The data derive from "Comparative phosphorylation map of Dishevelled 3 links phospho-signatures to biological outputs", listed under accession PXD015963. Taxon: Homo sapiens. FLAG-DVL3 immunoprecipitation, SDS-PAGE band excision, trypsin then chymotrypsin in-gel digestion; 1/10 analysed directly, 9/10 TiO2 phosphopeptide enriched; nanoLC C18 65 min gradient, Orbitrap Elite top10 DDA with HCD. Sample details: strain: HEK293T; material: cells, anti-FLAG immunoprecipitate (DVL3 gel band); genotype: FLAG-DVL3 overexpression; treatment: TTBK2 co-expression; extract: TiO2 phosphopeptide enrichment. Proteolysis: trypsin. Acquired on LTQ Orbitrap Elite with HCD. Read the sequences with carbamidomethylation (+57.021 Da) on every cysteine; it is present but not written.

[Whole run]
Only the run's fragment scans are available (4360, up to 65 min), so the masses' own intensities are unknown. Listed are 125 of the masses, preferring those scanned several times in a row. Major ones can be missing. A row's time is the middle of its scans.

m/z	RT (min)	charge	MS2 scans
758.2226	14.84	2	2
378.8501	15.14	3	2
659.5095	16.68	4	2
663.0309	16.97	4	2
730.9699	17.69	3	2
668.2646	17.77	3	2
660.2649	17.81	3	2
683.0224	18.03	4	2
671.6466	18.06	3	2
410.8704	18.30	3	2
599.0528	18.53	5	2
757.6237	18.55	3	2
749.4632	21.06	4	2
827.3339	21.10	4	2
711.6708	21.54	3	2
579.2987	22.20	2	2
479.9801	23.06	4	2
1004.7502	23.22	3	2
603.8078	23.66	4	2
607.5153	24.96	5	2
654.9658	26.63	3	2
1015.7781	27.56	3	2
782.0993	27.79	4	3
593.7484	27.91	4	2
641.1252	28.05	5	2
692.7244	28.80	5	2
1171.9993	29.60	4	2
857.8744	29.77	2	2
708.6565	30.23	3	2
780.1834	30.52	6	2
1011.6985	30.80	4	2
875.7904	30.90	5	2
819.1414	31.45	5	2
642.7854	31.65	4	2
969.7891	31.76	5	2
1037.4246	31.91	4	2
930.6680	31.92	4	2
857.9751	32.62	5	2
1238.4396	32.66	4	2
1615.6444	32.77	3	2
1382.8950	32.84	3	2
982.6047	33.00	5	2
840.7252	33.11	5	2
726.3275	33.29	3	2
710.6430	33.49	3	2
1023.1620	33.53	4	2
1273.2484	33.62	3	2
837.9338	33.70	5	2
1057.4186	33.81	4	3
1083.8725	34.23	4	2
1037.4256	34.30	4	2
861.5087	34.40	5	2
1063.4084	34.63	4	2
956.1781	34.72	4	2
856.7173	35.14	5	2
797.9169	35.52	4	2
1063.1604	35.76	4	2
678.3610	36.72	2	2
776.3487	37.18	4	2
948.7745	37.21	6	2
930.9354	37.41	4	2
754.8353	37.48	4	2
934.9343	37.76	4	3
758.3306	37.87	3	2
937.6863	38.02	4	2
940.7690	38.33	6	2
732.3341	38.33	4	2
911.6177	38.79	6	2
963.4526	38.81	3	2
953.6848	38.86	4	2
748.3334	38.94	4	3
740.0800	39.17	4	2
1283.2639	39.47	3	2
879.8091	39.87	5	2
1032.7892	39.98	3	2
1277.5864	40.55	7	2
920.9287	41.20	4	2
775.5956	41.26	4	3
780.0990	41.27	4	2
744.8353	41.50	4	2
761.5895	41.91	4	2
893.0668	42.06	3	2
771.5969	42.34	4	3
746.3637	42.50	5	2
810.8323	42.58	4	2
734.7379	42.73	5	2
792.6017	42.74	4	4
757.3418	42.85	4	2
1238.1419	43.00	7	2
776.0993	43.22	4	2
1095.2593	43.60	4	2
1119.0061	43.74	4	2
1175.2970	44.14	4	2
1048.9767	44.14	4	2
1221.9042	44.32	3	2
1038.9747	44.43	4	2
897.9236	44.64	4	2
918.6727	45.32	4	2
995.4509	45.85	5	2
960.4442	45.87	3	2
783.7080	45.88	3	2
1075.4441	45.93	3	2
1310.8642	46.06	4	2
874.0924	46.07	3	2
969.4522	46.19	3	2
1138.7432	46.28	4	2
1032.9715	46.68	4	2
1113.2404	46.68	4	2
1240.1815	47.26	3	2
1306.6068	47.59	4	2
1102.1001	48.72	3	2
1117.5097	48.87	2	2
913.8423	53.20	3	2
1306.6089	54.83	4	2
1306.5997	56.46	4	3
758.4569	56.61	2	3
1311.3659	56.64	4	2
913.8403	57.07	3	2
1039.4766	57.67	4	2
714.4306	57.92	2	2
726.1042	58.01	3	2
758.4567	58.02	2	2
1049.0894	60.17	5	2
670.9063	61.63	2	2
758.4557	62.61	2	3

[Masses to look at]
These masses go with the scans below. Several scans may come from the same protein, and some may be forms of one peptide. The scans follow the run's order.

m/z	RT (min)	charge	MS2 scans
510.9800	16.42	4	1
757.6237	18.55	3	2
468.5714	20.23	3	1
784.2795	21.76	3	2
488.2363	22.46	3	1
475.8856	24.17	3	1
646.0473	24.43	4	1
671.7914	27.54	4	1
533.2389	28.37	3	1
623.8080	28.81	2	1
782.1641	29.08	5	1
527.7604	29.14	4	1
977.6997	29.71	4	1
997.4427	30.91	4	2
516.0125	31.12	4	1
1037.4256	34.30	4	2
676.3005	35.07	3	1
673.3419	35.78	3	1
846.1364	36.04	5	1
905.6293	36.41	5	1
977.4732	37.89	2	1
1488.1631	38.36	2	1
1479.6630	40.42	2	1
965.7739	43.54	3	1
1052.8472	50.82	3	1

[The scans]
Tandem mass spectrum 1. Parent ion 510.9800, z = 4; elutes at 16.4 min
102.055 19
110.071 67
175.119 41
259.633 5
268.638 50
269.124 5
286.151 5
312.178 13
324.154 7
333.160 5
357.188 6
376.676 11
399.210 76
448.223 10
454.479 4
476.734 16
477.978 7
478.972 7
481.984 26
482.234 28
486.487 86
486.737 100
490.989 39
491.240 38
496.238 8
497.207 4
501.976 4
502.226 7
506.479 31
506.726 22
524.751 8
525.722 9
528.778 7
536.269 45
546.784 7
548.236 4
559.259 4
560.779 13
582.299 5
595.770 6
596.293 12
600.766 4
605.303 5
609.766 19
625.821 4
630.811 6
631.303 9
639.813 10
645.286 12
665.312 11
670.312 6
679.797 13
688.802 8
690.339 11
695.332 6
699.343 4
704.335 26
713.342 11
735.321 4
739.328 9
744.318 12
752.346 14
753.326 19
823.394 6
First choice: ERAPSERS[Phospho]GPAASEHSHR (confidence 75%); ERAPS[Phospho]ERSGPAASEHSHR (confidence 25%)
Same sequence; the site is what is uncertain.
From: Segment polarity protein dishevelled homolog DVL-3 (DVL3, Q92997)
Ion assignments (first sequence):
486.737  p-H3PO4++++ isotope
486.487  p-H3PO4++++
399.210  y3
110.071  immonium H
268.638  y4++
536.269  y4
175.119  y1
506.479  p-H2O++++
704.335  b14-H3PO4++
506.726  p-NH3++++
609.766  b11++
753.326  b14++
102.055  a1
476.734  b9-H3PO4++
752.346  y6
560.779  b11-H3PO4++
312.178  y2
679.797  b13-H2O++
645.286  b12++
744.318  b14-H2O++
596.293  b12-H3PO4++
376.676  y6++
665.312  y5
448.223  b8-H3PO4++
639.813  b13-H3PO4++
525.722  b9++
524.751  y10++
496.238  y9++
688.802  b13++
324.154  y5-H2O++
357.188  b3
670.312  b6
259.633  y4-H2O++
286.151  b2
269.124  b2-NH3
333.160  y5++
559.259  y11-H3PO4++
548.236  b15+++
735.321  y6-NH3
600.766  b11-H2O++
497.207  b8++

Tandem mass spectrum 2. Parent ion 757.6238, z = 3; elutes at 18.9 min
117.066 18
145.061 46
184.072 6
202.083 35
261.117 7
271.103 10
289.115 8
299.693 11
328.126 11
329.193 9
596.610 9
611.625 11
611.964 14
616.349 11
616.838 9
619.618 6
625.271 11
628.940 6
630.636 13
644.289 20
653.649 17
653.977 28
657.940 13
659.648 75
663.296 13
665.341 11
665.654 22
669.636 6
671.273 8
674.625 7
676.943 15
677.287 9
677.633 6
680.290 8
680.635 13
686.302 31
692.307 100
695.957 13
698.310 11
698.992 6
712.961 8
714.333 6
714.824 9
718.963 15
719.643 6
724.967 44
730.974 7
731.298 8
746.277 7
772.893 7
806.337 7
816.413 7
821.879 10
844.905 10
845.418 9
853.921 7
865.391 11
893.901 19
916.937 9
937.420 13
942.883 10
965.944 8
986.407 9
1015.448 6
First choice: SGGSGSES[Phospho]DHTTRS[Phospho]S[Phospho]LRGPR (confidence 20%); SGGSGSES[Phospho]DHT[Phospho]TRSS[Phospho]LRGPR (confidence 10%); SGGSGSES[Phospho]DHTT[Phospho]RSS[Phospho]LRGPR (confidence 10%); SGGSGSES[Phospho]DHT[Phospho]TRS[Phospho]SLRGPR (confidence 5%)
Same sequence; the site is what is uncertain.
From: Segment polarity protein dishevelled homolog DVL-3 (DVL3, Q92997), if the peptide is right
Ion assignments (first sequence):
145.061  b2
724.967  p-H3PO4+++
202.083  b3
117.066  a2
299.693  y5++
328.126  b5-H2O
942.883  y16-H3PO4++
271.103  b4-H2O
986.407  y17-H3PO4++
329.193  y3
289.115  b4
261.117  a4
806.337  y13-H3PO4++
184.072  b3-H2O

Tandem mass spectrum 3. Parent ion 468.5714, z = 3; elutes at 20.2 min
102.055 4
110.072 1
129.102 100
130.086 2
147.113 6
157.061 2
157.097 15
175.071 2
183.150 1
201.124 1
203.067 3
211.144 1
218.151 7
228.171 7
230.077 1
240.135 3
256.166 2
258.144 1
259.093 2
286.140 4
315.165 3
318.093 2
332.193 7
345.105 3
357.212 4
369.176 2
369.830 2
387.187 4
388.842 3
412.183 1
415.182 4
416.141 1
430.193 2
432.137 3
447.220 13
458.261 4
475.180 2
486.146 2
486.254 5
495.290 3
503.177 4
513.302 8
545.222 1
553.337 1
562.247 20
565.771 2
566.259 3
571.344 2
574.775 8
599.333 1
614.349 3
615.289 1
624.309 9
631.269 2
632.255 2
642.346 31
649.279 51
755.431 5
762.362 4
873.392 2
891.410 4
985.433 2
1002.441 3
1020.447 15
First choice: GVVKEEISDDNAK (confidence 99%)
From: Segment polarity protein dishevelled homolog DVL-3 (DVL3, Q92997)
Ion assignments:
129.102  a2
649.279  y6
642.346  b6
562.247  y5
1020.447  y9
157.097  b2
447.220  y4
624.309  y11++
574.775  y10++
513.302  b5
332.193  y3
228.171  a3
218.151  y2
147.113  y1
755.431  b7
486.254  int(VKEE)
387.187  int(KEE)
762.362  y7
891.410  y8
357.212  int(VKE)
102.055  immonium E
1002.441  y9-H2O
203.067  int(SD)
345.105  int(DDN)
315.165  y3-NH3
432.137  int(SDDN)
614.349  a6
495.290  b5-H2O
566.259  y10-NH3++
240.135  int(KE-H2O)
130.086  y1-NH3
318.093  int(SDD)
430.193  y4-NH3
256.166  b3
632.255  y6-NH3
175.071  int(SD-CO)
369.176  int(KEE-H2O)
631.269  y6-H2O
565.771  y10-H2O++
259.093  int(EE)
873.392  y8-H2O
230.077  int(DN)
416.141  int(DDNA)
258.144  int(KE)
545.222  y5-NH3
201.124  y2-NH3

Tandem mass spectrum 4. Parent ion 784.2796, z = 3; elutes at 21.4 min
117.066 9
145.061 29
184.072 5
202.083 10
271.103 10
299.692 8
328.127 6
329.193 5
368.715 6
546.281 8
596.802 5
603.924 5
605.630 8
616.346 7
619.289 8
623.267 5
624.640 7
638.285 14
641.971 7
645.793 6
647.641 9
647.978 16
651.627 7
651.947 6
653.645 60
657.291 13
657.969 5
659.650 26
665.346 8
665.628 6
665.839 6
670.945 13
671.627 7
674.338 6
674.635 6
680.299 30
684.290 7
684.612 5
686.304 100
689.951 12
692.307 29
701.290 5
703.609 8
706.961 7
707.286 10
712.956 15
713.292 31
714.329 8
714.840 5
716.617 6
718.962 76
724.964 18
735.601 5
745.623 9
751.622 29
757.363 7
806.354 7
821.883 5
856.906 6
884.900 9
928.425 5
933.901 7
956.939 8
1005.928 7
First choice: SGGS[Phospho]GSES[Phospho]DHTTRS[Phospho]S[Phospho]LRGPR (confidence 15%); SGGS[Phospho]GSES[Phospho]DHTT[Phospho]RSS[Phospho]LRGPR (confidence 15%); SGGS[Phospho]GSES[Phospho]DHTT[Phospho]RS[Phospho]SLRGPR (confidence 10%); SGGSGS[Phospho]ES[Phospho]DHTTRS[Phospho]S[Phospho]LRGPR (confidence 5%)
Same sequence; the site is what is uncertain.
From: Segment polarity protein dishevelled homolog DVL-3 (DVL3, Q92997), if the peptide is right
Ion assignments (first sequence):
751.622  p-H3PO4+++
145.061  b2
202.083  b3
271.103  b4-H3PO4
117.066  a2
546.281  y9-H3PO4++
299.692  y5++
714.329  y11++
806.354  y13-H3PO4++
328.127  b5-H3PO4
645.793  y10++
596.802  y10-H3PO4++
329.193  y3
184.072  b3-H2O

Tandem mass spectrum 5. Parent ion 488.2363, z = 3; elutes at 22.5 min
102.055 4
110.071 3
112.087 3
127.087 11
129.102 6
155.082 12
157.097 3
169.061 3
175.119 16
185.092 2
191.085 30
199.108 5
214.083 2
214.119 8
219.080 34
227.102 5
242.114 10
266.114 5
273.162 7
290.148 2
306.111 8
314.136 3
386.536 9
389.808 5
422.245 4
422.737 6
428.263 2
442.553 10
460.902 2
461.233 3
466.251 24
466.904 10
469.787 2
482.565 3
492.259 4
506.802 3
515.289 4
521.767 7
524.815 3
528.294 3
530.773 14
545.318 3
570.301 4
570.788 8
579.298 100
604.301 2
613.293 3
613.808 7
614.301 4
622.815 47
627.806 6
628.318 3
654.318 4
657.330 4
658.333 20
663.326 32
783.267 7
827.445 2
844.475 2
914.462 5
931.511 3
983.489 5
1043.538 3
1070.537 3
First choice: M[Oxidation]ASPESGLEVRDR (confidence 99%)
From: Segment polarity protein dishevelled homolog DVL-3 (DVL3, Q92997)
Ion assignments:
579.298  y10++
622.815  y11++
219.080  b2
191.085  a2
466.251  y8++
658.333  y12++
175.119  y1
530.773  y9++
155.082  b2-CH4SO
242.114  b3-CH4SO
466.904  p-CH4SO+++
386.536  y10+++
306.111  b3
570.788  y10-NH3++
521.767  y9-H2O++
273.162  y4++
613.808  y11-H2O++
422.737  y7++
227.102  int(PE)
199.108  int(PE-CO)
914.462  y8-NH3
102.055  immonium E
614.301  y11-NH3++
570.301  y10-H2O++
657.330  y5-NH3
482.565  p-NH3+++
112.087  immonium R-NH3
314.136  int(SPE)
157.097  int(SP-CO)
545.318  y4
528.294  y4-NH3
185.092  int(SP)
827.445  y7-NH3
290.148  y2

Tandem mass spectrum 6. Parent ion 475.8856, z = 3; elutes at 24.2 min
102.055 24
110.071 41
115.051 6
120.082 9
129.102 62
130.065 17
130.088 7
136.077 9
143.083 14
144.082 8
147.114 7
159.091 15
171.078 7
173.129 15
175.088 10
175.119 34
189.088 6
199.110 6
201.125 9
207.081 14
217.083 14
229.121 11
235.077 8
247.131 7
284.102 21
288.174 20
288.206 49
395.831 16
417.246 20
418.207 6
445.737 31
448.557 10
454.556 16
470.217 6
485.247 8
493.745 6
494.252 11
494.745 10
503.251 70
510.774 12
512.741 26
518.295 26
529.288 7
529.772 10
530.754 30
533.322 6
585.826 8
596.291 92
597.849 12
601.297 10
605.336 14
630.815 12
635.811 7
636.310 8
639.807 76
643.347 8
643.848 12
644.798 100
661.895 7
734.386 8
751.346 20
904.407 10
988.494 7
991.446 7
First choice: M[Oxidation]SWDRESTEIR (confidence 99%)
From: Lymphoid-specific helicase (HELLS, Q9NRZ9)
Ion assignments:
596.291  y9++
639.807  y10++
503.251  y8++
288.206  y2
175.119  y1
445.737  y7++
518.295  y4
102.055  immonium E
417.246  y3
454.556  p-CH4SO+++
159.091  immonium W
207.081  a2
605.336  y5
494.252  y8-H2O++
494.745  y8-NH3++
235.077  b2
171.078  b2-CH4SO
470.217  p-NH3+++

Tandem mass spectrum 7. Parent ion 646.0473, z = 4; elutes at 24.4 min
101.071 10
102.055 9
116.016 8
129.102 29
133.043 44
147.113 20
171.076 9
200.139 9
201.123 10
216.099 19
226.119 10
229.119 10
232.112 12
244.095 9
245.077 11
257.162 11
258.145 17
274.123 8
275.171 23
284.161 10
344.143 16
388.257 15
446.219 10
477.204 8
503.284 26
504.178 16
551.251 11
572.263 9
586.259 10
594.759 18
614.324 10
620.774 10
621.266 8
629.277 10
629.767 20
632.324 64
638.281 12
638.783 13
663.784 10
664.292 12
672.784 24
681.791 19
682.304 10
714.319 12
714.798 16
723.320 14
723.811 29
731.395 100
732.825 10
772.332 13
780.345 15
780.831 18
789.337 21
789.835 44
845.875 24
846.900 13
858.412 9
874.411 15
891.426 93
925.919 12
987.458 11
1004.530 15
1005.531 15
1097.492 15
First choice: NKKENEDENSSSTNLCVEDLQK (confidence 99%)
From: Lymphoid-specific helicase (HELLS, Q9NRZ9)
Ion assignments:
731.395  y6
891.426  y7
632.324  y5
133.043  immonium C(cam)
723.811  b13-NH3++
129.102  y1-H2O
503.284  y4
845.875  b15++
672.784  b12-H2O++
275.171  y2
789.337  b14++
629.767  b11-NH3++
147.113  y1
216.099  int(TN)
681.791  b12++
780.831  b14-NH3++
594.759  b10++
258.145  y2-NH3
344.143  int(VED)
504.178  int(CVED)
780.345  y20+++
388.257  y3
874.411  y7-NH3
723.320  b13-H2O++
638.783  b11++ isotope
638.281  b11++
551.251  b9++
245.077  int(ED)
257.162  y2-H2O
229.119  int(VE)
226.119  b2-NH3
629.277  b11-H2O++
446.219  y7++
101.071  immonium Q
201.123  int(VE-CO)
614.324  b5
244.095  int(EN)
102.055  immonium E
858.412  b7
274.123  int(LC)

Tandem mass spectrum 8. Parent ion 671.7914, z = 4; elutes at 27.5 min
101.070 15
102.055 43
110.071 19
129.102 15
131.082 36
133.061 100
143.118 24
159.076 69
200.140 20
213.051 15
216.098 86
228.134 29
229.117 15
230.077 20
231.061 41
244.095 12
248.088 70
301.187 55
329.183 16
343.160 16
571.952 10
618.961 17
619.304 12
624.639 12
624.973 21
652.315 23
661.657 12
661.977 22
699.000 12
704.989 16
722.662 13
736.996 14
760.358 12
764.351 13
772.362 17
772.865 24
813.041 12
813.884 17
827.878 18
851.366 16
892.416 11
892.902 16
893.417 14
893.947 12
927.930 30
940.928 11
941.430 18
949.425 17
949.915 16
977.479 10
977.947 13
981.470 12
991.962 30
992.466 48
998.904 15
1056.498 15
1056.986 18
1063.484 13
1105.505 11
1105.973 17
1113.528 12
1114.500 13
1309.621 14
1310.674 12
First choice: TGGIGDSRPPSFHPHAGGGS[Phospho]QENLDN (confidence 85%)
From: Segment polarity protein dishevelled homolog DVL-3 (DVL3, Q92997)
Ion assignments:
133.061  y1
216.098  b3
248.088  y2
159.076  b2
301.187  a4
992.466  b21-H3PO4++ isotope
102.055  immonium E
231.061  y2-NH3
131.082  a2
991.962  b21-H3PO4++
927.930  b20-H3PO4++
228.134  int(NL)
772.865  b15++ isotope
230.077  y2-H2O
200.140  int(NL-CO)
110.071  immonium H
827.878  b17-NH3++
772.362  b15++
343.160  y3-H2O
851.366  b25+++
329.183  b4
229.117  int(LD)
101.070  immonium Q
1056.498  b22-H3PO4++
1309.621  b13
893.417  b19++
813.041  b24+++
1113.528  b23-H3PO4++
244.095  int(EN)

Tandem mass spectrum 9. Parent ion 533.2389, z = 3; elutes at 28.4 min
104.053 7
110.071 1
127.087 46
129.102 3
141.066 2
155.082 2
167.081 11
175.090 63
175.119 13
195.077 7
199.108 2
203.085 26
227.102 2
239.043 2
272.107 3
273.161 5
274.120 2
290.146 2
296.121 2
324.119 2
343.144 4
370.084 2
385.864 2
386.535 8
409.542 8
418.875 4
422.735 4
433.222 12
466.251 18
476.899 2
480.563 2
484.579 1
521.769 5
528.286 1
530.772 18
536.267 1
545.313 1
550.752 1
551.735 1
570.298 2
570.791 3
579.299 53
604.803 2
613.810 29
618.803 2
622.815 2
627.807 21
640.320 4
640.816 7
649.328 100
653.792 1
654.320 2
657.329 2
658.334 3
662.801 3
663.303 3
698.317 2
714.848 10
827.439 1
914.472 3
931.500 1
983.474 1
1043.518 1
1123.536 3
Compared with scan 5, the neutral mass is about 135.01 Da heavier. Shared peaks include scan 5's y1, y2, y4, y4++, y7++, y8++, y9++ and y10++.
First choice: AMAS[Phospho]PESGLEVRDR (confidence 99%)
From: Segment polarity protein dishevelled homolog DVL-3 (DVL3, Q92997)
Ion assignments:
649.328  y12-H3PO4++
175.090  a2
579.299  y10++
613.810  y11-H3PO4++
203.085  b2
466.251  y8++
530.772  y9++
175.119  y1
714.848  y13-H3PO4++
104.053  immonium M
273.161  y4++
521.769  y9-H2O++
343.144  b4-H3PO4
422.735  y7++
914.472  y8-NH3
663.303  y11++ isotope
662.801  y11++
570.791  y10-NH3++
239.043  int(AS[Phospho])
657.329  y5-NH3
199.108  int(PE-CO)
570.298  y10-H2O++
274.120  b3
370.084  int(MAS[Phospho])
227.102  int(PE)
290.146  y2
698.317  y12++
1043.518  y9-NH3
653.792  y11-H2O++
528.286  y4-NH3
827.439  y7-NH3
545.313  y4
931.500  y8

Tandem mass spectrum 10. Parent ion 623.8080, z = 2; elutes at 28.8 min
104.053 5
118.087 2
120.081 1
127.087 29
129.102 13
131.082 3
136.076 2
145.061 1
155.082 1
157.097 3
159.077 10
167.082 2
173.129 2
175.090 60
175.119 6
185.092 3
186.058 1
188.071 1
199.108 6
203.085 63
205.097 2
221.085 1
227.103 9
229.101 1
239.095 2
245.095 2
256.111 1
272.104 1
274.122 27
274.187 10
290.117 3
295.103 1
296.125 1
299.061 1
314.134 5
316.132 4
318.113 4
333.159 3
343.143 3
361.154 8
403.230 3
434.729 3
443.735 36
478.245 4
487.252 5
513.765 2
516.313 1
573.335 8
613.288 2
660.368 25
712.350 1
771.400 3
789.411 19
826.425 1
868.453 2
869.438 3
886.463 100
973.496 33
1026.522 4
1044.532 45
Compared with scan 9, the neutral mass is about 351.09 Da lighter. The peaks in common include scan 9's b2, b3 and y1. Shifted by that mass, divided by the ion's charge: scan 9's y11++ to 487.252 (y9++ here).
First choice: AMASPESGLEVR (confidence 99%)
From: Segment polarity protein dishevelled homolog DVL-3 (DVL3, Q92997)
Ion assignments:
886.463  y8
203.085  b2
175.090  a2
1044.532  y10
443.735  y8++
973.496  y9
274.122  b3
660.368  y6
789.411  y7
159.077  int(AS)
274.187  y2
227.103  int(PE)
573.335  y5
361.154  b4
175.119  y1
199.108  int(PE-CO)
487.252  y9++
314.134  int(SPE)
104.053  immonium M
478.245  y9-H2O++
1026.522  y10-H2O
333.159  a4
290.117  int(MAS)
343.143  b4-H2O
157.097  int(SP-CO)
869.438  y8-NH3
185.092  int(SP)
434.729  y8-H2O++
403.230  y3
131.082  int(AS-CO)
771.400  y7-H2O
513.765  y10-H2O++
613.288  int(PESGLE)
868.453  y8-H2O
167.082  int(SP-H2O)
256.111  b3-H2O
516.313  y4
272.104  int(MAS-H2O)
296.125  int(SPE-H2O)
145.061  int(SG)

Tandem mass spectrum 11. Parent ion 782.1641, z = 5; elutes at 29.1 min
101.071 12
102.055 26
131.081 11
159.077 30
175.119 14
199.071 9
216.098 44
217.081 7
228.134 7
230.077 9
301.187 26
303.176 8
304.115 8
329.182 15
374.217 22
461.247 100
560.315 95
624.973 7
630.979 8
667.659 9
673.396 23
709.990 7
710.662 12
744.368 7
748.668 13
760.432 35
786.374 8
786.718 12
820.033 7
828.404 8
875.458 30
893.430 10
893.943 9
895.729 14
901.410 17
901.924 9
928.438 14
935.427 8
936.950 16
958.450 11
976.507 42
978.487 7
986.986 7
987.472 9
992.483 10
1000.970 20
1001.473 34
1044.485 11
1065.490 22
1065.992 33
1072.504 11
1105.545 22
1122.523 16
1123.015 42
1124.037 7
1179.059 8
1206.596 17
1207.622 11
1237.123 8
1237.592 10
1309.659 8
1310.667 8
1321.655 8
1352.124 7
Against scan 8, this peptide measures about 1222.65 Da heavier. Recurring here: that scan's b2, b3, b4 and b19++.
First choice: TGGIGDSRPPSFHPHAGGGSQENLDNDTETDSLVSAQR (confidence 99%)
From: Segment polarity protein dishevelled homolog DVL-3 (DVL3, Q92997)
Ion assignments:
461.247  y4
560.315  y5
216.098  b3
976.507  y9
1123.015  b23++ isotope
760.432  y7
1001.473  b21++ isotope
1065.992  b22++ isotope
159.077  b2
875.458  y8
301.187  a4
102.055  immonium E
673.396  y6
1105.545  y10
374.217  y3
1065.490  b22++
1000.970  b21++
1206.596  y11
936.950  b20++
1122.523  b23++
329.182  b4
175.119  y1
928.438  b20-NH3++
748.668  b23+++
710.662  b22+++
101.071  immonium Q
131.081  a2
893.430  b19++
667.659  b21+++
230.077  int(DN)
199.071  int(DT-H2O)
303.176  y2
786.374  b24+++
1179.059  b24++
304.115  int(TDS)
228.134  int(NL)
217.081  int(DT)
744.368  b8

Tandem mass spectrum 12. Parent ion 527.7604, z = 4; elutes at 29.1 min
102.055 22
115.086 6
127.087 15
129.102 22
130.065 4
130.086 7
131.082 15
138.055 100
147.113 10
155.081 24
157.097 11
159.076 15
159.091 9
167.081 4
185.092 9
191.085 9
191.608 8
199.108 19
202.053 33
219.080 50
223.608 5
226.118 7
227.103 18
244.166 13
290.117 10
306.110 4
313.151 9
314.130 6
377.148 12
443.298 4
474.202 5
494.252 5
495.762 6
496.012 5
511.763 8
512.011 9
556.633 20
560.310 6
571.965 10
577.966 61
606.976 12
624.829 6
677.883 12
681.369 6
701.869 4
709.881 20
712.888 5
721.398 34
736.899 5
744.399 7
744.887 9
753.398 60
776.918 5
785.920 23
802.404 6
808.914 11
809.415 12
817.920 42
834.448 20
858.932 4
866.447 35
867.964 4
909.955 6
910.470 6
First choice: AM[Oxidation]ASPESGLEVRDRM[Oxidation]WLK (confidence 95%)
From: Segment polarity protein dishevelled homolog DVL-3 (DVL3, Q92997)
Ion assignments:
577.966  y14+++
753.398  y12++
219.080  b2
817.920  y13++
866.447  y14++
721.398  y12-CH4SO++
155.081  b2-CH4SO
785.920  y13-CH4SO++
129.102  y1-H2O
102.055  immonium E
709.881  y11++
834.448  y14-CH4SO++
199.108  int(PE-CO)
227.103  int(PE)
159.076  int(AS)
131.082  int(AS-CO)
377.148  b4
809.415  y13-H2O++ isotope
606.976  y15+++
677.883  y11-CH4SO++
808.914  y13-H2O++
157.097  int(SP-CO)
147.113  y1
290.117  b3
512.011  p-CH4SO++++ isotope
159.091  immonium W
185.092  int(SP)
191.085  a2
744.887  y12-NH3++
313.151  b4-CH4SO
511.763  p-CH4SO++++
226.118  b3-CH4SO
130.086  y1-NH3
744.399  y12-H2O++
624.829  y9++
909.955  y15++
681.369  y10++
560.310  y8++
474.202  b5
306.110  int(M[Oxidation]AS)
167.081  int(SP-H2O)

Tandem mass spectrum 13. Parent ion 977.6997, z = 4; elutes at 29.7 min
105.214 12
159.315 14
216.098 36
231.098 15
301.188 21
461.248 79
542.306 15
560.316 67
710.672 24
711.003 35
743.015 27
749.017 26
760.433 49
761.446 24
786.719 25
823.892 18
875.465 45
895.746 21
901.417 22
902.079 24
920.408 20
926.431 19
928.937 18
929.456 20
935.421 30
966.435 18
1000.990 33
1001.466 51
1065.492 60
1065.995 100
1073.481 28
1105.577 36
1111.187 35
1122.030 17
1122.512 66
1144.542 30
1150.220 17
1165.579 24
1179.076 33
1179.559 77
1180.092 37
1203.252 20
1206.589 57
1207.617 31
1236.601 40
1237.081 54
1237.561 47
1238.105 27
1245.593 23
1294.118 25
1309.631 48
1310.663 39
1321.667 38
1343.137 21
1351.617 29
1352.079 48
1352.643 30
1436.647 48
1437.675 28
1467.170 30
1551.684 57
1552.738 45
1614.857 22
Relative to scan 11, the neutral mass is about 0.99 Da heavier. Recurring here: that scan's b22+++, b23++, b24++, y4, y5, y7, y8 and y11.
First choice: TGGIGDSRPPSFHPHAGGGSQENLDN[Deamidated]DTETDSLVSAQR (confidence 65%); TGGIGDSRPPSFHPHAGGGSQENLDNDTETDSLVSAQR via the M+1 peak (confidence 15%)
The extra dalton could be deamidation or an isotope peak.
From: Segment polarity protein dishevelled homolog DVL-3 (DVL3, Q92997), if the peptide is right
Ion assignments (first sequence):
1065.995  b22++ isotope
461.248  y4
560.316  y5
1122.512  b23++
1065.492  b22++
1206.589  y11
1551.684  y14
760.433  y7
1309.631  b13
1436.647  y13
875.465  y8
216.098  b3
711.003  b22+++ isotope
1179.076  b24++
1351.617  b27++
710.672  b22+++
901.417  b27+++
823.892  y15-H2O++
542.306  y5-H2O

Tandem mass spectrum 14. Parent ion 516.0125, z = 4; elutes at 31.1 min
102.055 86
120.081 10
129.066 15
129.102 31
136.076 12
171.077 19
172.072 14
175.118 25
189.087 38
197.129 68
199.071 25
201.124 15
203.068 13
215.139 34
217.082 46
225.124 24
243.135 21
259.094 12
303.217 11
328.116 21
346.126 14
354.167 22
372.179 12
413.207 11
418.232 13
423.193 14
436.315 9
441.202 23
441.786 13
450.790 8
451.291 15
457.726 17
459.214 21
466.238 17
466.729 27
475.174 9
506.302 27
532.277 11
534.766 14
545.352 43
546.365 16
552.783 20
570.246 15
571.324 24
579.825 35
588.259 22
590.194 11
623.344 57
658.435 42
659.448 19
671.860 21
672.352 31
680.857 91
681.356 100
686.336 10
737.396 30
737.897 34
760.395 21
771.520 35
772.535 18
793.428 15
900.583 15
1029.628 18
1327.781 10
First choice: EIESEIDSEEELINKKR (confidence 99%)
From: DNA replication licensing factor MCM6 (MCM6, Q14566)
Ion assignments:
681.356  y11++ isotope
680.857  y11++
102.055  a1
623.344  y10++
217.082  int(ES)
545.352  y4
658.435  y5
189.087  int(ES-CO)
579.825  y9++
771.520  y6
215.139  a2
737.897  y12++ isotope
672.352  y11-NH3++
737.396  y12++
506.302  y8-H2O++
175.118  y1
199.071  int(ES-H2O)
225.124  b2-H2O
571.324  y9-NH3++
441.202  b4-H2O
588.259  b5
354.167  b3-H2O
243.135  b2
328.116  int(ESE-H2O)
459.214  b4
671.860  y11-H2O++
570.246  b5-H2O
346.126  int(ESE)
441.786  y7-H2O++
203.068  int(DS)
259.094  int(EE)
372.179  b3
303.217  y2
450.790  y7++

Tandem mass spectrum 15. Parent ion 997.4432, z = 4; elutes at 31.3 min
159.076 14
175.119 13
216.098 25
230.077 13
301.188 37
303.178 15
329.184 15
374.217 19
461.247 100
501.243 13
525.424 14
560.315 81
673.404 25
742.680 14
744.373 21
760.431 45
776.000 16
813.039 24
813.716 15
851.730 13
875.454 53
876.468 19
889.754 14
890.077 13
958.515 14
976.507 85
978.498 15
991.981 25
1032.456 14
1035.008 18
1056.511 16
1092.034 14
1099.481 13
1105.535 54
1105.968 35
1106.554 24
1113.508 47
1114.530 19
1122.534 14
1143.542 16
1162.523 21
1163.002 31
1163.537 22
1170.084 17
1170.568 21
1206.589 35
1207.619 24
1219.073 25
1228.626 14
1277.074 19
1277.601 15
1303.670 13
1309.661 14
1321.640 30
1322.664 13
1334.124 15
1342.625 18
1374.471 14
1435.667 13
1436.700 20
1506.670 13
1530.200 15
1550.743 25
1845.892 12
Relative to scan 11, this peptide measures about 79.96 Da heavier. The peaks in common include that scan's y4, y5, y6, y7, y8, y9, y10 and y11. Shifted by that mass, divided by the ion's charge: scan 11's b24+++ to 813.039.
First choice: TGGIGDSRPPS[Phospho]FHPHAGGGSQENLDNDTETDSLVSAQR (confidence 70%); TGGIGDS[Phospho]RPPSFHPHAGGGSQENLDNDTETDSLVSAQR (confidence 15%); TGGIGDSRPPSFHPHAGGGS[Phospho]QENLDNDTETDSLVSAQR (confidence 15%)
Same sequence; the site is what is uncertain.
From: Segment polarity protein dishevelled homolog DVL-3 (DVL3, Q92997)
Ion assignments (first sequence):
461.247  y4
976.507  y9
560.315  y5
1105.535  y10
875.454  y8
1113.508  b23-H3PO4++
760.431  y7
301.188  a4
1206.589  y11
1321.640  y12
991.981  b21-H3PO4++
673.404  y6
216.098  b3
813.039  b24+++
744.373  b8
374.217  y3
329.184  b4
303.178  y2
159.076  b2
1032.456  b21-NH3++
230.077  int(DN)
175.119  y1
1435.667  y13

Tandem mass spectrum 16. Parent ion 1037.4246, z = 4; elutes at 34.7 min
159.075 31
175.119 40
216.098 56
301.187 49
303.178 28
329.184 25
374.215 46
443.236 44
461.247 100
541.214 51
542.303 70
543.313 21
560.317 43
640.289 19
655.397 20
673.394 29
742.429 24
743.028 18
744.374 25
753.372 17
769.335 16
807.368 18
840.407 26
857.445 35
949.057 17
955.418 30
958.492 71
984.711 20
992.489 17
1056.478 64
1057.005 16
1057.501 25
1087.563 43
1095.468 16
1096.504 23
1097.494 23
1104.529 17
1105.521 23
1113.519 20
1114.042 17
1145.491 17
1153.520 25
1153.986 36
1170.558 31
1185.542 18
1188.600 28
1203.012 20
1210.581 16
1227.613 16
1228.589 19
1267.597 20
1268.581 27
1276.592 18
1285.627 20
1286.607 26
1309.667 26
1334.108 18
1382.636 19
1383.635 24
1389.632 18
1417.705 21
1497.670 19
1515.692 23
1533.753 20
First choice: TGGIGDSRPPS[Phospho]FHPHAGGGS[Phospho]QENLDNDTETDSLVS[Phospho]AQR (confidence 45%); TGGIGDS[Phospho]RPPSFHPHAGGGS[Phospho]QENLDNDTETDSLVS[Phospho]AQR (confidence 10%); TGGIGDS[Phospho]RPPS[Phospho]FHPHAGGGSQENLDNDTETDSLVS[Phospho]AQR (confidence 10%); TGGIGDSRPPS[Phospho]FHPHAGGGS[Phospho]QENLDNDTETDS[Phospho]LVSAQR (confidence 5%)
Same sequence; the site is what is uncertain.
From: Segment polarity protein dishevelled homolog DVL-3 (DVL3, Q92997), if the peptide is right
Ion assignments (first sequence):
958.492  y9-H3PO4
542.303  y5-H3PO4
1056.478  y9
216.098  b3
541.214  y4
301.187  a4
374.215  y3
443.236  y4-H3PO4
175.119  y1
857.445  y8-H3PO4
159.075  b2
955.418  y8
1188.600  y11-H3PO4
303.178  y2
840.407  y7
329.184  b4
744.374  b8
742.429  y7-H3PO4
655.397  y6-H3PO4
640.289  y5
753.372  y6

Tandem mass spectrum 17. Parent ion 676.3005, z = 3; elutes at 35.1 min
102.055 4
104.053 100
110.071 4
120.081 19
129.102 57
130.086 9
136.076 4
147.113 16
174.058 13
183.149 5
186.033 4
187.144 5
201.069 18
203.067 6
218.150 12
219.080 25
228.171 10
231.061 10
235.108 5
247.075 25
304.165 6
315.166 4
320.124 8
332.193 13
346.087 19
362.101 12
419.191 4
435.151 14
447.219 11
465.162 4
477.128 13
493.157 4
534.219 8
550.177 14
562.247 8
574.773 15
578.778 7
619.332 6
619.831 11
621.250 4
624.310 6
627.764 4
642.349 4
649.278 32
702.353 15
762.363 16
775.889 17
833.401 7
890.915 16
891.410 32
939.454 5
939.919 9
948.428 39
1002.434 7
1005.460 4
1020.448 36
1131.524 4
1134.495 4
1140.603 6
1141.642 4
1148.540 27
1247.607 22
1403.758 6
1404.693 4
Against scan 3, this peptide measures about 623.19 Da heavier. Recurring here: scan 3's y4, y5, y6, y7, y8, y9, y10++ and y11++.
First choice: MDDDFGVVKEEISDDNAK (confidence 99%)
From: Segment polarity protein dishevelled homolog DVL-3 (DVL3, Q92997)
Ion assignments:
104.053  immonium M
129.102  y1-H2O
948.428  y17++
1020.448  y9
649.278  y6
891.410  y8
1148.540  y10
219.080  a2
247.075  b2
1247.607  y11
346.087  int(DDD)
120.081  immonium F
775.889  y14++
890.915  y16++
762.363  y7
147.113  y1
574.773  y10++
702.353  y13++
435.151  int(DDFG)
477.128  b4
332.193  y3
218.150  y2
362.101  b3
447.219  y4
228.171  int(VK)
231.061  int(DD)
130.086  y1-NH3
939.919  y17-NH3++
320.124  int(DFG)
562.247  y5
833.401  y15++
1002.434  y9-H2O
624.310  y11++
203.067  int(SD)
304.165  int(FGV)
493.157  int(DDDF)
102.055  immonium E
315.166  y3-NH3
1131.524  y10-NH3
419.191  int(DFGV)

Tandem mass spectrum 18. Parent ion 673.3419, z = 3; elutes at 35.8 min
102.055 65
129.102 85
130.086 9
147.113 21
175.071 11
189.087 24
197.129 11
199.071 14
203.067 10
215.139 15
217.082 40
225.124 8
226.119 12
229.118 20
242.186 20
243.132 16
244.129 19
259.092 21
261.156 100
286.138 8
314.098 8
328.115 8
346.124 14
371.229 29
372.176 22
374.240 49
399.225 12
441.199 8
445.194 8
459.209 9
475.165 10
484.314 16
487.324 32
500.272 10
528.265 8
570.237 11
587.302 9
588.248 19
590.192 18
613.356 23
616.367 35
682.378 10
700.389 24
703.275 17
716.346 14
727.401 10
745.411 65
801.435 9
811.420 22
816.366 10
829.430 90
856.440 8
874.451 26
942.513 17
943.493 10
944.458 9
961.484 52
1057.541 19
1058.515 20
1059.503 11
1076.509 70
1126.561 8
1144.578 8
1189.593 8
First choice: LKEIESEIDSEEELINK (confidence 99%)
From: DNA replication licensing factor MCM6 (MCM6, Q14566)
Ion assignments:
261.156  y2
829.430  b7
129.102  y1-H2O
1076.509  y9
102.055  immonium E
745.411  y6
961.484  y8
374.240  y3
217.082  int(ES)
616.367  y5
487.324  y4
371.229  b3
874.451  y7
700.389  b6
189.087  int(ES-CO)
613.356  b5
811.420  b7-H2O
372.176  int(EIE)
259.092  int(EE)
147.113  y1
229.118  int(ID)
242.186  b2
1057.541  b9
244.129  y2-NH3
942.513  b8
243.132  int(EI)
484.314  b4
215.139  int(EI-CO)
199.071  int(ES-H2O)
346.124  int(ESE)
175.071  int(DS-CO)
682.378  b6-H2O
500.272  int(KEIE)
203.067  int(DS)
727.401  y6-H2O
475.165  int(SEEE)
459.209  int(EIES)
801.435  a7
944.458  y8-NH3
130.086  y1-NH3
1189.593  y10
1144.578  b10
328.115  int(ESE-H2O)
225.124  int(EI-H2O)
856.440  y7-H2O
1126.561  b10-H2O
445.194  int(SEID)

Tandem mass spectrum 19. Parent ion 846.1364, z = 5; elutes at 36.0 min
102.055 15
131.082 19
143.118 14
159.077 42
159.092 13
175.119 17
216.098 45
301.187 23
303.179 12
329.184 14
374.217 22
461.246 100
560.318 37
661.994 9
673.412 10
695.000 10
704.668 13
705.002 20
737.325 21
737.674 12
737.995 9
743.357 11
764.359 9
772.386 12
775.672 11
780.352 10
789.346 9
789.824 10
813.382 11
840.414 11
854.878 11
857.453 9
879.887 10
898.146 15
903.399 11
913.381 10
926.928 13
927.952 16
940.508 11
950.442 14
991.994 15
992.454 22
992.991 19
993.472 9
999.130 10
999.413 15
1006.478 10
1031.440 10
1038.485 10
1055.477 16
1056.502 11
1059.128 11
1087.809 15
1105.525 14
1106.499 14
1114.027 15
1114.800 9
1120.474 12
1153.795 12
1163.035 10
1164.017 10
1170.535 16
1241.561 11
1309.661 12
First choice: TGGIGDSRPPSFHPHAGGGS[Phospho]QENLDNDT[Phospho]ET[Phospho]DS[Phospho]LVSAQR (confidence 45%); TGGIGDS[Phospho]RPPSFHPHAGGGSQENLDNDT[Phospho]ET[Phospho]DS[Phospho]LVSAQR (confidence 10%); TGGIGDSRPPS[Phospho]FHPHAGGGSQENLDNDT[Phospho]ET[Phospho]DS[Phospho]LVSAQR (confidence 10%)
Same sequence; the site is what is uncertain.
From: Segment polarity protein dishevelled homolog DVL-3 (DVL3, Q92997), if the peptide is right
Ion assignments (first sequence):
461.246  y4
216.098  b3
159.077  b2
560.318  y5
301.187  a4
374.217  y3
737.325  b22+++
131.082  a2
175.119  y1
927.952  b20-H3PO4++
102.055  immonium E
329.184  b4
303.179  y2
772.386  b15++
840.414  y7
1056.502  b22-H3PO4++
673.412  y6
1038.485  y9-H3PO4
857.453  y8-H3PO4

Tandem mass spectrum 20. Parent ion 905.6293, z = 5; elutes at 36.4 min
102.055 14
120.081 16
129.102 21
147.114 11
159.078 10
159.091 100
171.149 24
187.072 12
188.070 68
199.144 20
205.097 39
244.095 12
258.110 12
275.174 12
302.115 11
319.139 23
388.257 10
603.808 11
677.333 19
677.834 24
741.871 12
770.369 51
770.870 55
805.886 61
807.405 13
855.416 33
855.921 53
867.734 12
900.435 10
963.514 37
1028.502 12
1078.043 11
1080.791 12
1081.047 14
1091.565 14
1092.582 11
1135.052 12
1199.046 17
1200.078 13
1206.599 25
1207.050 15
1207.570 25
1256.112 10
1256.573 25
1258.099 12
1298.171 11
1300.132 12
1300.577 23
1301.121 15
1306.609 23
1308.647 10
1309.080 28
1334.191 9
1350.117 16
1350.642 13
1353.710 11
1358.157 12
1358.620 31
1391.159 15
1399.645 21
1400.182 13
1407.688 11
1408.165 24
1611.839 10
First choice: no confident match

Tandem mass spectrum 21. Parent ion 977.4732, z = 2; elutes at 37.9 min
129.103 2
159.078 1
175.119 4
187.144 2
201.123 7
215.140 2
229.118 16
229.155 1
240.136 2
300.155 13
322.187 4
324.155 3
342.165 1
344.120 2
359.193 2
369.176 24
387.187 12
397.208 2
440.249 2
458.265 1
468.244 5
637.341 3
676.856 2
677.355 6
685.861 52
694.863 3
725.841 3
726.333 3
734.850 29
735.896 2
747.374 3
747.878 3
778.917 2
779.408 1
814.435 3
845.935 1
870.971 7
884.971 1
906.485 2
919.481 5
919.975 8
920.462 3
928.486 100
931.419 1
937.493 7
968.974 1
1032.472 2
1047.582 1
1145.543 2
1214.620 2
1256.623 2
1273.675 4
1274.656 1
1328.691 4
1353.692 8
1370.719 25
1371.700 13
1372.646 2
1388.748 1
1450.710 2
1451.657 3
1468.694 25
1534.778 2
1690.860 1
First choice: DLASVPPELTASRQS[Phospho]FR (confidence 55%); DLASVPPELTAS[Phospho]RQSFR (confidence 35%); DLASVPPELT[Phospho]ASRQSFR (confidence 5%)
Same sequence; the site is what is uncertain.
From: Segment polarity protein dishevelled homolog DVL-3 (DVL3, Q92997)
Ion assignments (first sequence):
928.486  p-H3PO4++
685.861  y12-H3PO4++
734.850  y12++
1370.719  y12-H3PO4
1468.694  y12
369.176  b4-H2O
229.118  b2
300.155  b3
387.187  b4
870.971  y16-H3PO4++
201.123  a2
468.244  b5-H2O
322.187  y2
1273.675  y11-H3PO4
175.119  y1
726.333  y12-NH3++
1451.657  y12-NH3
725.841  y12-H2O++
324.155  int(PPE)
637.341  y11-H3PO4++
814.435  y15-H3PO4++
187.144  int(LT-CO)
1534.778  b15-H3PO4
215.140  int(LT)
1145.543  y9
778.917  y14-H3PO4++
359.193  a4
159.078  int(AS)
931.419  y7

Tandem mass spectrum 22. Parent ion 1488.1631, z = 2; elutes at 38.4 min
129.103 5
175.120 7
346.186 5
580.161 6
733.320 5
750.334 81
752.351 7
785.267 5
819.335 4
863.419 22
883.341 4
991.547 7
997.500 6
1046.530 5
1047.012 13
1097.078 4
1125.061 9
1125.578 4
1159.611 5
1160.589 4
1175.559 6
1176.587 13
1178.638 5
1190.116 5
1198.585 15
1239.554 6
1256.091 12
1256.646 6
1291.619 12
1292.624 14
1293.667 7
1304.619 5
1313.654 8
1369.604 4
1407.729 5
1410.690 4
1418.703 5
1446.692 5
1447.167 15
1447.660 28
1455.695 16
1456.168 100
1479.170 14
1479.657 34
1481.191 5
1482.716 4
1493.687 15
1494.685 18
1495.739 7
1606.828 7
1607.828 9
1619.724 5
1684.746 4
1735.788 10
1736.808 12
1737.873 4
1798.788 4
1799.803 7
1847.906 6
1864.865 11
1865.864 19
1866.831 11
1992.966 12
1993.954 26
First choice: SM[Oxidation]DDDFGVVKEEISDDNAKLPCFNGR via the M+1 peak (confidence 90%)
From: Segment polarity protein dishevelled homolog DVL-3 (DVL3, Q92997)
Ion assignments:
750.334  y6
1993.954  y17 isotope
863.419  y7
1865.864  y16 isotope
1494.685  y13 isotope
1493.687  y13
1292.624  y11 isotope
1479.170  p-NH3++
1176.587  y10
1291.619  y11
1992.966  y17
1864.865  y16
1735.788  y15
175.120  y1
580.161  b5
1304.619  y23-NH3++
346.186  y3
1046.530  y18++
733.320  y6-NH3
1619.724  b15-CH4SO

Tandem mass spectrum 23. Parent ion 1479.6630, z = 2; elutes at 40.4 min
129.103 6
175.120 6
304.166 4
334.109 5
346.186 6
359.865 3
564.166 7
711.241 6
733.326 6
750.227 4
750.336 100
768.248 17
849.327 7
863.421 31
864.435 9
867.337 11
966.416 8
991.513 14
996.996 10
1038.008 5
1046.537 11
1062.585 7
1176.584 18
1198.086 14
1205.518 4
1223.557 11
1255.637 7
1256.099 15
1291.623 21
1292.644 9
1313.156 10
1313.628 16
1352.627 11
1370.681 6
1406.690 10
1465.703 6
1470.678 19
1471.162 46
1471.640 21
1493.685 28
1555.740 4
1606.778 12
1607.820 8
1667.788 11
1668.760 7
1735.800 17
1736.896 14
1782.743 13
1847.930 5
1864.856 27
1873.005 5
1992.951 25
First choice: SMDDDFGVVKEEISDDNAKLPCFNGR (confidence 99%)
From: Segment polarity protein dishevelled homolog DVL-3 (DVL3, Q92997)
Ion assignments:
750.336  y6
1471.162  p-NH3++
863.421  y7
1493.685  y13
1864.856  y16
1992.951  y17
1291.623  y11
1470.678  p-H2O++
1176.584  y10
1735.800  y15
768.248  b7
991.513  y8
1198.086  y21++
1782.743  b16
1606.778  y14
564.166  b5
346.186  y3
711.241  b6
175.120  y1
733.326  b13++
1038.008  y18-NH3++
334.109  b3
750.227  b7-H2O
1205.518  b11-H2O
304.166  int(FGV)

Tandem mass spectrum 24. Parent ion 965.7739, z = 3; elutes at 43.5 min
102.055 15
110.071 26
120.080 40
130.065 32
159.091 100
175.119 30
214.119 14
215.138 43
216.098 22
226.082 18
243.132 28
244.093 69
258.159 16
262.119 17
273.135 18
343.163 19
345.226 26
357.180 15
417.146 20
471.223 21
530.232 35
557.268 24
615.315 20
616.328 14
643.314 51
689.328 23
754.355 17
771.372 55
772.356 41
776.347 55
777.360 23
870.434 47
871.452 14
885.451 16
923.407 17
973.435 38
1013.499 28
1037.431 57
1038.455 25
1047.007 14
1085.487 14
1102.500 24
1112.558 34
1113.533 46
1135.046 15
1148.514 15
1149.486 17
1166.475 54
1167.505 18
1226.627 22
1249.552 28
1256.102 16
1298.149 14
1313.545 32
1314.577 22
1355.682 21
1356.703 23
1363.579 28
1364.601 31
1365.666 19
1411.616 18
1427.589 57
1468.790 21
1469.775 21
First choice: IEPGDM[Oxidation]LLQVNEINFENM[Oxidation]SNDDAVR (confidence 98%)
From: Segment polarity protein dishevelled homolog DVL-3 (DVL3, Q92997)
Ion assignments:
1037.431  y9
1427.589  y12
776.347  y7
1166.475  y10
643.314  int(PGDM[Oxidation]LL)
215.138  a2
772.356  b7
120.080  immonium F
973.435  y9-CH4SO
530.232  int(PGDM[Oxidation]L)
1112.558  b10
1313.545  y11
175.119  y1
243.132  b2
1013.499  b9
1249.552  y11-CH4SO
345.226  y3
557.268  y5-H2O
689.328  y6
1226.627  b11
471.223  int(QVNE)
417.146  int(PGDM[Oxidation])
343.163  int(VNE)
754.355  b7-H2O
885.451  b8
357.180  int(NEI)
102.055  immonium E

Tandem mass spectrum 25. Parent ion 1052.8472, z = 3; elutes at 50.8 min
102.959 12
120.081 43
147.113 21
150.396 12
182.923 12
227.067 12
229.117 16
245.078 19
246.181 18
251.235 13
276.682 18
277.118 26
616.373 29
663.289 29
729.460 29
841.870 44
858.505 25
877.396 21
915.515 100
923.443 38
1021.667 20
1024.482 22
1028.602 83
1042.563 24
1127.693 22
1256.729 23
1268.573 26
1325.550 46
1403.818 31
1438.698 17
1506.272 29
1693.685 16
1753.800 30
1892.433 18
First choice: AAQETHEGVTEDGIEDAFEVLGEIQEIVK (confidence 90%)
From: Coatomer subunit beta' (COPB2, P35606)
Ion assignments:
915.515  y8
1028.602  y9
1325.550  b13
841.870  b16++
120.081  immonium F
923.443  b9
1403.818  y12
1753.800  b17
663.289  b13++
616.373  y5
729.460  y6
1268.573  b12
858.505  y7
1256.729  y11
1024.482  b10
1127.693  y10
877.396  b17++
147.113  y1
245.078  int(ED)
246.181  y2
227.067  int(ED-H2O)

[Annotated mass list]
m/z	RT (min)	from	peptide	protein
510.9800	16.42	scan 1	ERAPSERS[Phospho]GPAASEHSHR (site uncertain)	DVL3
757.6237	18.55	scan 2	SGGSGSES[Phospho]DHTTRS[Phospho]S[Phospho]LRGPR (only a guess)	DVL3, if the peptide is right
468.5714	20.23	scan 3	GVVKEEISDDNAK	DVL3
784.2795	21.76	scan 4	SGGS[Phospho]GSES[Phospho]DHTTRS[Phospho]S[Phospho]LRGPR (only a guess)	DVL3, if the peptide is right
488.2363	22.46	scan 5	M[Oxidation]ASPESGLEVRDR	DVL3
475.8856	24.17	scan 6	M[Oxidation]SWDRESTEIR	HELLS
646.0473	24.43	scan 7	NKKENEDENSSSTNLCVEDLQK	HELLS
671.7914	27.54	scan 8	TGGIGDSRPPSFHPHAGGGS[Phospho]QENLDN	DVL3
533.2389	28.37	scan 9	AMAS[Phospho]PESGLEVRDR	DVL3
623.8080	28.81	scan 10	AMASPESGLEVR	DVL3
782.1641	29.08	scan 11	TGGIGDSRPPSFHPHAGGGSQENLDNDTETDSLVSAQR	DVL3
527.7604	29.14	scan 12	AM[Oxidation]ASPESGLEVRDRM[Oxidation]WLK	DVL3
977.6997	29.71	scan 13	TGGIGDSRPPSFHPHAGGGSQENLDN[Deamidated]DTETDSLVSAQR (uncertain)	DVL3, if the peptide is right
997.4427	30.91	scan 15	TGGIGDSRPPS[Phospho]FHPHAGGGSQENLDNDTETDSLVSAQR (site uncertain)	DVL3
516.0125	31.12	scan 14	EIESEIDSEEELINKKR	MCM6
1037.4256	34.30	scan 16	TGGIGDSRPPS[Phospho]FHPHAGGGS[Phospho]QENLDNDTETDSLVS[Phospho]AQR (only a guess)	DVL3, if the peptide is right
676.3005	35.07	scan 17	MDDDFGVVKEEISDDNAK	DVL3
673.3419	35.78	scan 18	LKEIESEIDSEEELINK	MCM6
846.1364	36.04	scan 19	TGGIGDSRPPSFHPHAGGGS[Phospho]QENLDNDT[Phospho]ET[Phospho]DS[Phospho]LVSAQR (only a guess)	DVL3, if the peptide is right
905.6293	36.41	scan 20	unknown	-
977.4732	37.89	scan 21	DLASVPPELTASRQS[Phospho]FR (site uncertain)	DVL3
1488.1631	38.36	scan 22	SM[Oxidation]DDDFGVVKEEISDDNAKLPCFNGR via the M+1 peak	DVL3
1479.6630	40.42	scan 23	SMDDDFGVVKEEISDDNAKLPCFNGR	DVL3
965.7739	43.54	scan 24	IEPGDM[Oxidation]LLQVNEINFENM[Oxidation]SNDDAVR	DVL3
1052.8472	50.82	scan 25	AAQETHEGVTEDGIEDAFEVLGEIQEIVK	COPB2

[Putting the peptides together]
- Scans 1, 3, 5, 8, 9, 10, 11, 12, 15, 17, 21, 22, 23 and 24: 12 peptides of Segment polarity protein dishevelled homolog DVL-3 (DVL3, Q92997). These scans cover residues 48-73, 106-143, 293-317, 418-435, 618-635 and 686-702 of its 716 residues. Scans 2, 4, 13, 16 and 19 may belong here too.
- Scans 6 and 7: 2 peptides of Lymphoid-specific helicase (HELLS, Q9NRZ9). These scans cover residues 54-64 and 154-175 of its 838 residues.
- Scans 14 and 18: 2 peptides of DNA replication licensing factor MCM6 (MCM6, Q14566). These scans cover residues 753-771 of its 821 residues.